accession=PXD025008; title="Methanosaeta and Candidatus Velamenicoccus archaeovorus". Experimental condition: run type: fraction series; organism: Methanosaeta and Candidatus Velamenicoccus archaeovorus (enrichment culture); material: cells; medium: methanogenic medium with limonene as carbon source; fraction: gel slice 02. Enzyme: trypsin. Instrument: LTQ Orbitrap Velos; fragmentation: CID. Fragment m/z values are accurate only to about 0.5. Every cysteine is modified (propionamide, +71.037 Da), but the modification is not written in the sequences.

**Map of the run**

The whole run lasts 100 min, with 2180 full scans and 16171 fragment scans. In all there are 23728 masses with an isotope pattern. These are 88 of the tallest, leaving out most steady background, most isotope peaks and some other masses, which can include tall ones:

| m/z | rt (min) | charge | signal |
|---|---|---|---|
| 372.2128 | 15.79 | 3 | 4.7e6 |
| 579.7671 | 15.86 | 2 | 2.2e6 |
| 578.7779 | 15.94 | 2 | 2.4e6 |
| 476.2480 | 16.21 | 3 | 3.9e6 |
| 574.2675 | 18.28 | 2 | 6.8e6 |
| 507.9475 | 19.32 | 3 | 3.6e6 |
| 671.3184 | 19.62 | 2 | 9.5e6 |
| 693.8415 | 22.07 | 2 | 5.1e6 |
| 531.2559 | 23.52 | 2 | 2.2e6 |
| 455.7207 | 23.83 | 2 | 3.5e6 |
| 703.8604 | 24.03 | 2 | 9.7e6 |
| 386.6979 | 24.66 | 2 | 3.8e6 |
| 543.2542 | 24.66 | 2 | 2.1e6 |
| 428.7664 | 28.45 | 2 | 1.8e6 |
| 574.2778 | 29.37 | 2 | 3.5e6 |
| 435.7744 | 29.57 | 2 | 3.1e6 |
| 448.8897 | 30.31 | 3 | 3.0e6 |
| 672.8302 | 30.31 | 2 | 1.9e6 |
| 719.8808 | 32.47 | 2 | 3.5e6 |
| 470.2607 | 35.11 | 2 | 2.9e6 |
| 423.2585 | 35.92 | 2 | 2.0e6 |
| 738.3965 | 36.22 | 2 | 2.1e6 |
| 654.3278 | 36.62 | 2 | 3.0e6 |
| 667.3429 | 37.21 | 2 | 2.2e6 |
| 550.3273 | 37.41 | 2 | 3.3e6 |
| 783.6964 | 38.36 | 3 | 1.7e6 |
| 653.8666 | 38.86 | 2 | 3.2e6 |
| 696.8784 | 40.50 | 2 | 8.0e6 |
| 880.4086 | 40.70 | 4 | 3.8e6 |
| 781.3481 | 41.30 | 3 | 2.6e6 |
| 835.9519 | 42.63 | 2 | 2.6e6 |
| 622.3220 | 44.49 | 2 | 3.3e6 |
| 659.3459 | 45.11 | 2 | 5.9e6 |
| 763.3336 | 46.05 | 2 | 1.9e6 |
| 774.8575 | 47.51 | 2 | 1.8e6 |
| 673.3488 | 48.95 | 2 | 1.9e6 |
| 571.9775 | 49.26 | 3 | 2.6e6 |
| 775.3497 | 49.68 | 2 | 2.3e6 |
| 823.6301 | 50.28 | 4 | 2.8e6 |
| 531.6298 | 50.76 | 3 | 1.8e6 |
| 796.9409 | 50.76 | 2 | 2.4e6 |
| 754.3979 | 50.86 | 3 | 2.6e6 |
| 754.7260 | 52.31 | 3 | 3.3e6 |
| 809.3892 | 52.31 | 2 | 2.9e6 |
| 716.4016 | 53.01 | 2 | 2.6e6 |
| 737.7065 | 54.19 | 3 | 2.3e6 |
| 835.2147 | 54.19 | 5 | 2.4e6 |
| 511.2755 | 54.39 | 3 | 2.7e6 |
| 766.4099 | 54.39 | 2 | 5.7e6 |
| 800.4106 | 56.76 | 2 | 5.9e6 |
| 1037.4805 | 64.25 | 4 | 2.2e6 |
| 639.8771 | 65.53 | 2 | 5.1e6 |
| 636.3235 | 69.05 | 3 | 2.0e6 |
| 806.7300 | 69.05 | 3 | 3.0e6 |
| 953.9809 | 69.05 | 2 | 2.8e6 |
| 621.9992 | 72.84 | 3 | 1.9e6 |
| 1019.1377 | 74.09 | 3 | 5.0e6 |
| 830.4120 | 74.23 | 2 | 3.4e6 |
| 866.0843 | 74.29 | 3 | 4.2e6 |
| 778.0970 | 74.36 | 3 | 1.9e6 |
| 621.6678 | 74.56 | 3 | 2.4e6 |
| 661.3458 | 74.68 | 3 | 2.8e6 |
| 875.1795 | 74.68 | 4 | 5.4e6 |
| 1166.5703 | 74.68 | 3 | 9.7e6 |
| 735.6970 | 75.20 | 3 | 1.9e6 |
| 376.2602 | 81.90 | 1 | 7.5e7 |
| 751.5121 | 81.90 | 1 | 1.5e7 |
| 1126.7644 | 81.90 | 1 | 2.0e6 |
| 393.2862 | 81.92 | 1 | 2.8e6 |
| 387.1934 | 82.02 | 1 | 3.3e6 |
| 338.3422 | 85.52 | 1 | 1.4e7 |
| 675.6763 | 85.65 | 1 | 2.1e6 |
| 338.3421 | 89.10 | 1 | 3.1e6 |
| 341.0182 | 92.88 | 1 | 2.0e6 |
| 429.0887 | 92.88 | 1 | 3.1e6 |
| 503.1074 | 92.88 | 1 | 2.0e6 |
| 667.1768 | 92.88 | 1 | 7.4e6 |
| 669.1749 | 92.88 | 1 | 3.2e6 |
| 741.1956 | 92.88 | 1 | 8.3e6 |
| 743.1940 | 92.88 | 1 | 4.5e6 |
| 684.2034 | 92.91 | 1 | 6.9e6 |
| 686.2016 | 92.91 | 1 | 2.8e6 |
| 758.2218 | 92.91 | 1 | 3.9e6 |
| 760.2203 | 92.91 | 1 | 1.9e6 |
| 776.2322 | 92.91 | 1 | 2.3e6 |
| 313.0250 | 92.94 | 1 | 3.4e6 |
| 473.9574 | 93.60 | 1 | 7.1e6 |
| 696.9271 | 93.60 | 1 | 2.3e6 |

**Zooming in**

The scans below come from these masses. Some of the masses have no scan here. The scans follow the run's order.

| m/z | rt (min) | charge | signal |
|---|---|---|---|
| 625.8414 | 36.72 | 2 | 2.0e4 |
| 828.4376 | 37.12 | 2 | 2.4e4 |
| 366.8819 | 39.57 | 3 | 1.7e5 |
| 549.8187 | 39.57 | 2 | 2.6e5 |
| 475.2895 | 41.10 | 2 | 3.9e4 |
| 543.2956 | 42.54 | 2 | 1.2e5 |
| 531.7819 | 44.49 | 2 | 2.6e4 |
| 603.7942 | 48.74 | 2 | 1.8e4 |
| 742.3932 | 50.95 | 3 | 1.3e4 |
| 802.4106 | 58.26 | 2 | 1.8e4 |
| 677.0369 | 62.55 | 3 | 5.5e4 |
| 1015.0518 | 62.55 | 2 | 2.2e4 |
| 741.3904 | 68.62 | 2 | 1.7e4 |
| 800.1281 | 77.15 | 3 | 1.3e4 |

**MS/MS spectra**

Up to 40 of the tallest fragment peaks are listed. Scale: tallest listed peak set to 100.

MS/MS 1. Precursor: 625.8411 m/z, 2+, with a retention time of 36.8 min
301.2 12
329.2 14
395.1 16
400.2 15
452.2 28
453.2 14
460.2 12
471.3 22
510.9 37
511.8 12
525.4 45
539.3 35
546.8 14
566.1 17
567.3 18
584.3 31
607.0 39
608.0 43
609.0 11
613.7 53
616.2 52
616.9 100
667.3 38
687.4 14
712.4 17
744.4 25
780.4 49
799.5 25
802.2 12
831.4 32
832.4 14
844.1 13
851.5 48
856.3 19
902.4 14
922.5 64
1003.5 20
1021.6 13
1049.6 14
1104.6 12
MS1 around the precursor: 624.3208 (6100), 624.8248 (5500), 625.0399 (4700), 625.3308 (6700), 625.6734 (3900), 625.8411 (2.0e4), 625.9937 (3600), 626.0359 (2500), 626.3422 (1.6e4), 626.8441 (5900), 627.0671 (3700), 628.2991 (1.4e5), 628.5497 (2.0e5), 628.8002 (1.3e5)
Candidate sequences:
1. SAAVAAIQSGFTK (99%)
Assigned peaks: 301.2 = a4 | 329.2 = b4 | 395.1 = y3 | 400.2 = b5 | 452.2 = y4 | 471.3 = b6 | 539.3 = y5 | 546.8 = y11^2+ | 584.3 = b7 | 616.9 = p-H2O^2+ | 667.3 = y6 | 712.4 = b8 | 780.4 = y7 | 799.5 = b9 | 851.5 = y8 | 856.3 = b10 | 922.5 = y9 | 1003.5 = b11 | 1021.6 = y10 | 1104.6 = b12

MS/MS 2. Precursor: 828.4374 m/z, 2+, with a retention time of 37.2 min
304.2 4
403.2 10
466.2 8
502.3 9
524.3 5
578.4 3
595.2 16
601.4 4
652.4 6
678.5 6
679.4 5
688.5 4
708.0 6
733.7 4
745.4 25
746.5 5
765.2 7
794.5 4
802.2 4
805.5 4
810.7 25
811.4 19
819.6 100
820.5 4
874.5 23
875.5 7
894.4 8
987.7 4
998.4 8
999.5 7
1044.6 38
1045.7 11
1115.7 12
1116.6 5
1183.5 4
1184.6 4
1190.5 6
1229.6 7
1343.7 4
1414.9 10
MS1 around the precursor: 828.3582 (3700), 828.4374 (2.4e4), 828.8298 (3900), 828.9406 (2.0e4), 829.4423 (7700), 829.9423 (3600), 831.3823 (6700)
Candidate sequences:
1. QIANNAGLEGSVVVER (99%)
Assigned peaks: 304.2 = y2 | 403.2 = y3 | 502.3 = y4 | 524.3 = b5-NH3 | 595.2 = b6-NH3 | 601.4 = y5 | 652.4 = b7-NH3 | 688.5 = y6 | 708.0 = y14^2+ | 745.4 = y7 | 746.5 = y7 iso1 | 819.6 = p-H2O^2+ | 874.5 = y8 | 875.5 = y8 iso1 | 894.4 = b9-NH3 | 987.7 = y9 | 1044.6 = y10 | 1045.7 = y10 iso1 | 1115.7 = y11 | 1116.6 = y11 iso1 | 1229.6 = y12 | 1343.7 = y13 | 1414.9 = y14

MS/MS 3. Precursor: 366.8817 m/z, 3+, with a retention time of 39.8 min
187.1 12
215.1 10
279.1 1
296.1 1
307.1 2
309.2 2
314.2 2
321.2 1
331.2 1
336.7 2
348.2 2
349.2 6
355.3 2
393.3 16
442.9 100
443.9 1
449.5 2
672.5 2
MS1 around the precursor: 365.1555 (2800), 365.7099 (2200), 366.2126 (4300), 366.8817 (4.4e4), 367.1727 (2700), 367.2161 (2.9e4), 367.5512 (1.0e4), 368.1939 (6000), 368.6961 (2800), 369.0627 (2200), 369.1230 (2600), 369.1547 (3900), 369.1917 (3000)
Candidate sequences:
1. DVVIVAAHFK (90%)
Assigned peaks: 187.1 = a2 | 215.1 = b2 | 393.3 = y7^2+ | 442.9 = y8^2+

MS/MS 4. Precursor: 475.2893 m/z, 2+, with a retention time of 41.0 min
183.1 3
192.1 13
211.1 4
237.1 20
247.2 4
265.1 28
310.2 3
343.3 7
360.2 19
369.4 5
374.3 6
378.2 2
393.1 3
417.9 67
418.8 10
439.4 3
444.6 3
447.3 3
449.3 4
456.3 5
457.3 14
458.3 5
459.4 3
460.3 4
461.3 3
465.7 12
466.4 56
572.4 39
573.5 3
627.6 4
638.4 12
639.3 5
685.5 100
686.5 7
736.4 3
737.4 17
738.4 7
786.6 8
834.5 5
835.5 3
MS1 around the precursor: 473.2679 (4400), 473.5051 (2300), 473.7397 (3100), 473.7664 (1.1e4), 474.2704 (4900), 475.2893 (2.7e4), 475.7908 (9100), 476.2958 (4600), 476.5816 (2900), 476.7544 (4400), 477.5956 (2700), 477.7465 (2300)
Candidate sequences:
1. YTIVVNLK (99%)
Assigned peaks: 237.1 = a2 or y4^2+ | 247.2 = b2-H2O | 265.1 = b2 | 343.3 = y6^2+ | 360.2 = b3-H2O | 374.3 = y3 | 378.2 = b3 | 449.3 = a4 | 456.3 = y4-NH3 | 466.4 = p-H2O^2+ | 572.4 = y5 | 573.5 = y5 iso1 | 685.5 = y6 | 686.5 = y6 iso1

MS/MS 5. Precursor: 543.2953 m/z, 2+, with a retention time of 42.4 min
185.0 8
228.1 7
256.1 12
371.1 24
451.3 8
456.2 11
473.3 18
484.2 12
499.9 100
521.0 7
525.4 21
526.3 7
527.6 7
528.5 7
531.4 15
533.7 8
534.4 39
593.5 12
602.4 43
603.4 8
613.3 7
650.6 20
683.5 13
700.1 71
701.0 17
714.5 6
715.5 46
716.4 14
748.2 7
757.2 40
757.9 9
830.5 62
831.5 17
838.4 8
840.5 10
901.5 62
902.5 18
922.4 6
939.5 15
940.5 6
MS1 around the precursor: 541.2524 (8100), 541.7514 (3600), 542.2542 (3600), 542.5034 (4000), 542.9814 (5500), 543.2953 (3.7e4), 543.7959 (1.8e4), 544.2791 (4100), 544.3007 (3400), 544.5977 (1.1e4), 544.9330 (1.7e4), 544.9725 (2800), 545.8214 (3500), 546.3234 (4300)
Candidate sequences:
1. SPADLENIVK (99%)
Assigned peaks: 185.0 = b2 | 256.1 = b3 | 371.1 = b4 | 451.3 = y8^2+ | 456.2 = a5 or y4-NH3 | 473.3 = y4 | 484.2 = b5 | 499.9 = y9^2+ | 534.4 = p-H2O^2+ | 602.4 = y5 | 603.4 = y5 iso1 | 613.3 = b6 | 715.5 = y6 | 716.4 = y6 iso1 | 830.5 = y7 | 831.5 = y7 iso1 | 840.5 = b8 | 901.5 = y8 | 902.5 = y8 iso1 | 922.4 = b9-NH3 | 939.5 = b9 | 940.5 = b9 iso1

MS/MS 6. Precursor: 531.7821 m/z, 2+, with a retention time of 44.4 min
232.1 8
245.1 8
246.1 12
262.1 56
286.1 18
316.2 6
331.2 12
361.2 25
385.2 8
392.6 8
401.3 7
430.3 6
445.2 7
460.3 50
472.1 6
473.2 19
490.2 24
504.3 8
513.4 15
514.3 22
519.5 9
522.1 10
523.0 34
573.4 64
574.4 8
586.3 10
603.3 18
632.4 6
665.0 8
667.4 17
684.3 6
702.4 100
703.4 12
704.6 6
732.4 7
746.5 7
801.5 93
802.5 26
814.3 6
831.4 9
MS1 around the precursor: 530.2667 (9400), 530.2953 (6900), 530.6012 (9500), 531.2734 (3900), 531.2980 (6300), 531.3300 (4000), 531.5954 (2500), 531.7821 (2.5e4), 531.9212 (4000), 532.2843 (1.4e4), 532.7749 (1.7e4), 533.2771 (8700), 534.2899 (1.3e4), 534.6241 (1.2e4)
Candidate sequences:
1. FNVEIEVGR (99%)
Assigned peaks: 232.1 = y2 | 245.1 = b2-NH3 | 262.1 = b2 | 331.2 = y3 | 361.2 = b3 | 401.3 = y7^2+ | 460.3 = y4 | 473.2 = b4-NH3 | 490.2 = b4 | 523.0 = p-H2O^2+ | 573.4 = y5 | 574.4 = y5 iso1 | 586.3 = b5-NH3 | 603.3 = b5 | 684.3 = y6-H2O | 702.4 = y6 | 703.4 = y6 iso1 | 732.4 = b6 | 801.5 = y7 | 802.5 = y7 iso1 | 814.3 = b7-NH3 | 831.4 = b7

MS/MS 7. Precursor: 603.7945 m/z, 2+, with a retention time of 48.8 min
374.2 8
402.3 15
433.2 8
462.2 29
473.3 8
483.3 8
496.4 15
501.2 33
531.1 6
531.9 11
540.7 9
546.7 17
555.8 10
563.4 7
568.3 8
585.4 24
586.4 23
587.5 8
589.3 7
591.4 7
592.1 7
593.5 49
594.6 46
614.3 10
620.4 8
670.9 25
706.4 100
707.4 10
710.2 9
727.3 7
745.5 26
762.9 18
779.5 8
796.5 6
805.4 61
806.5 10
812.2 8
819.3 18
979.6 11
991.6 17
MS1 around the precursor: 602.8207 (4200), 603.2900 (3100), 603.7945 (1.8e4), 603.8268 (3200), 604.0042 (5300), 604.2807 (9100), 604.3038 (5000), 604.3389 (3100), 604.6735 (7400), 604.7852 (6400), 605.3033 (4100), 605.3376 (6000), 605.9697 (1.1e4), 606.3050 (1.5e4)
Candidate sequences:
1. SGAWVLMGEEK (99%)
Assigned peaks: 374.2 = a4 | 402.3 = b4 | 462.2 = y4 | 473.3 = a5 | 483.3 = b5-H2O | 496.4 = y8^2+ | 501.2 = b5 | 531.9 = y9^2+ | 593.5 = y5 | 614.3 = b6 | 706.4 = y6 | 707.4 = y6 iso1 | 727.3 = b7-H2O | 745.5 = b7 | 805.4 = y7 | 806.5 = y7 iso1 | 991.6 = y8

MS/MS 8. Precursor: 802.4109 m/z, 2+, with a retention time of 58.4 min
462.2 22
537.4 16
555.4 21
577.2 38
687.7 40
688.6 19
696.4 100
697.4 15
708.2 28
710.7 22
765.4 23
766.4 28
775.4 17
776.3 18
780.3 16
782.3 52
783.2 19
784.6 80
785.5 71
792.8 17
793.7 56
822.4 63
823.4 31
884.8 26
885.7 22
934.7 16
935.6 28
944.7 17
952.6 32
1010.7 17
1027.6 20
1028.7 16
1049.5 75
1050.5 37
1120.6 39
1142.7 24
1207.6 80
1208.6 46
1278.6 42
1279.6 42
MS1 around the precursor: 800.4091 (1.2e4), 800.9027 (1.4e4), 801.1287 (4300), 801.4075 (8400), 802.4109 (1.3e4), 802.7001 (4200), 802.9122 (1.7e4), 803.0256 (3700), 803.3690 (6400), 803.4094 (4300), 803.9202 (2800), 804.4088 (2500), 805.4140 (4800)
Candidate sequences:
1. VLIASANLNMDWEK (99%)
Assigned peaks: 462.2 = y3 | 537.4 = b6-H2O | 555.4 = b6 | 577.2 = y4 | 696.4 = y12^2+ | 708.2 = y5 | 765.4 = b8-NH3 | 793.7 = p-H2O^2+ | 822.4 = y6 | 823.4 = y6 iso1 | 935.6 = y7 | 1027.6 = b10 | 1028.7 = b10 iso1 | 1049.5 = y8 | 1050.5 = y8 iso1 | 1120.6 = y9 | 1142.7 = b11 | 1207.6 = y10 | 1208.6 = y10 iso1 | 1278.6 = y11 | 1279.6 = y11 iso1

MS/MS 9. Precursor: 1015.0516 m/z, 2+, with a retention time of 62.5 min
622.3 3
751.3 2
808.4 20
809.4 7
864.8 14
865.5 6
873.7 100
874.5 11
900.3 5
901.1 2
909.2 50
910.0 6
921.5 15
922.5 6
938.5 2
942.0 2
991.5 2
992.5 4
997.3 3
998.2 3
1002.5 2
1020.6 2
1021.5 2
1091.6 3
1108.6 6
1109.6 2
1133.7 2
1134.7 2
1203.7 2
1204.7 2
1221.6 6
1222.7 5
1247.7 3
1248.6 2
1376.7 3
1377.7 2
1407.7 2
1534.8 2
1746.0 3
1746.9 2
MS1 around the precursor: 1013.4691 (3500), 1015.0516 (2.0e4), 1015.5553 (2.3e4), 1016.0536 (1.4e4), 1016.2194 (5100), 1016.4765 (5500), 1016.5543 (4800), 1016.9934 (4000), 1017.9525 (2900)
Candidate sequences:
1. VLAPNGTENLVIGETFNIK (99%)
Assigned peaks: 622.3 = y5 | 808.4 = y7 | 809.4 = y7 iso1 | 864.8 = y16-H2O^2+ | 873.7 = y16^2+ | 909.2 = y17^2+ | 921.5 = y8 | 922.5 = y8 iso1 | 991.5 = b10-H2O | 992.5 = b10-NH3 | 1002.5 = y9-H2O | 1020.6 = y9 | 1091.6 = b11-NH3 | 1108.6 = b11 | 1109.6 = b11 iso1 | 1133.7 = y10 | 1134.7 = y10 iso1 | 1203.7 = b12-H2O | 1204.7 = b12-NH3 | 1221.6 = b12 | 1222.7 = b12 iso1 | 1247.7 = y11 | 1248.6 = y11 iso1 | 1376.7 = y12 | 1377.7 = y12 iso1 | 1407.7 = b14 | 1534.8 = y14 | 1746.0 = y16 | 1746.9 = y16 iso1

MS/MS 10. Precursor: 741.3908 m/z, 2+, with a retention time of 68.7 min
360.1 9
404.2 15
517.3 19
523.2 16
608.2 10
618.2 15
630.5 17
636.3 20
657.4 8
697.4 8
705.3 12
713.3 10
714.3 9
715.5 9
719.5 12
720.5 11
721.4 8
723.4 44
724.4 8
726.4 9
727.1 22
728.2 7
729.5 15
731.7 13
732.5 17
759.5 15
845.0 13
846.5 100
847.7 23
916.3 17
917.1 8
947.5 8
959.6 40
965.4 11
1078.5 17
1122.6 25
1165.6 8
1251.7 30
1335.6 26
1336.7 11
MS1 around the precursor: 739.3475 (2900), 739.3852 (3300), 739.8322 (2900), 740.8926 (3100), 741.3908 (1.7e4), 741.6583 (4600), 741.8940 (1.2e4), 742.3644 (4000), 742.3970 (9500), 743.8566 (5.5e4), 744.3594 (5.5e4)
Candidate sequences:
1. TEEYISELISGIK (99%)
Assigned peaks: 360.1 = b3 | 404.2 = y4 | 517.3 = y5 | 523.2 = b4 | 608.2 = a5 | 618.2 = b5-H2O | 630.5 = y6 | 636.3 = b5 | 705.3 = b6-H2O | 723.4 = b6 | 724.4 = b6 iso1 | 732.5 = p-H2O^2+ | 759.5 = y7 | 846.5 = y8 | 847.7 = y8 iso1 | 947.5 = b8-H2O | 959.6 = y9 | 965.4 = b8 | 1078.5 = b9 | 1122.6 = y10 | 1165.6 = b10 | 1251.7 = y11 | 1335.6 = b12 | 1336.7 = b12 iso1

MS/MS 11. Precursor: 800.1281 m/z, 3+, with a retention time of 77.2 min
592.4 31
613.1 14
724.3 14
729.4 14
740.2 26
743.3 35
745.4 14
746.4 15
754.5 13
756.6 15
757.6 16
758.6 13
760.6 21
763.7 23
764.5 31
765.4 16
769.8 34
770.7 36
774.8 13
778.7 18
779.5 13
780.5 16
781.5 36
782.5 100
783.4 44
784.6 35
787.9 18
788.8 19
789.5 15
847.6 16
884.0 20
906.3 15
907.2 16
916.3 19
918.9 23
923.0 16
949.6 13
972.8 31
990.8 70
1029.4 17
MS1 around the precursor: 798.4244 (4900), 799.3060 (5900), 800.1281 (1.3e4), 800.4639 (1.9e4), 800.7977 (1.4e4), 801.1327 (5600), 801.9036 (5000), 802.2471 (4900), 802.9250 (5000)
Candidate sequences:
1. DLLLLDVTPLSLGIETLGSVTTK (90%)
Assigned peaks: 592.4 = y6 | 764.5 = b7-H2O | 765.4 = b7-H2O iso1 | 782.5 = b7 | 783.4 = b7 iso1 | 847.6 = b16^2+ | 916.3 = y18^2+ | 972.8 = y19^2+ | 1029.4 = y20^2+

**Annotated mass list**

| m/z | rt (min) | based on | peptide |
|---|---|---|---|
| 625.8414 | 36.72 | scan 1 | SAAVAAIQSGFTK |
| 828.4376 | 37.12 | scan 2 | QIANNAGLEGSVVVER |
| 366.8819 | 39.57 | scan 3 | DVVIVAAHFK |
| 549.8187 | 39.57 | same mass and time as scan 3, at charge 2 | DVVIVAAHFK |
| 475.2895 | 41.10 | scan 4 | YTIVVNLK |
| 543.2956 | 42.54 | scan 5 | SPADLENIVK |
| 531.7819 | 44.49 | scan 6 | FNVEIEVGR |
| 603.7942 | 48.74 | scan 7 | SGAWVLMGEEK |
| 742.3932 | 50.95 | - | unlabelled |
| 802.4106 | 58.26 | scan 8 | VLIASANLNMDWEK |
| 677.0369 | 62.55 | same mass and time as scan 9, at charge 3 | VLAPNGTENLVIGETFNIK |
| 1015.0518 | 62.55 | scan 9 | VLAPNGTENLVIGETFNIK |
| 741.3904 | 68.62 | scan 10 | TEEYISELISGIK |
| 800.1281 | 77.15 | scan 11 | DLLLLDVTPLSLGIETLGSVTTK |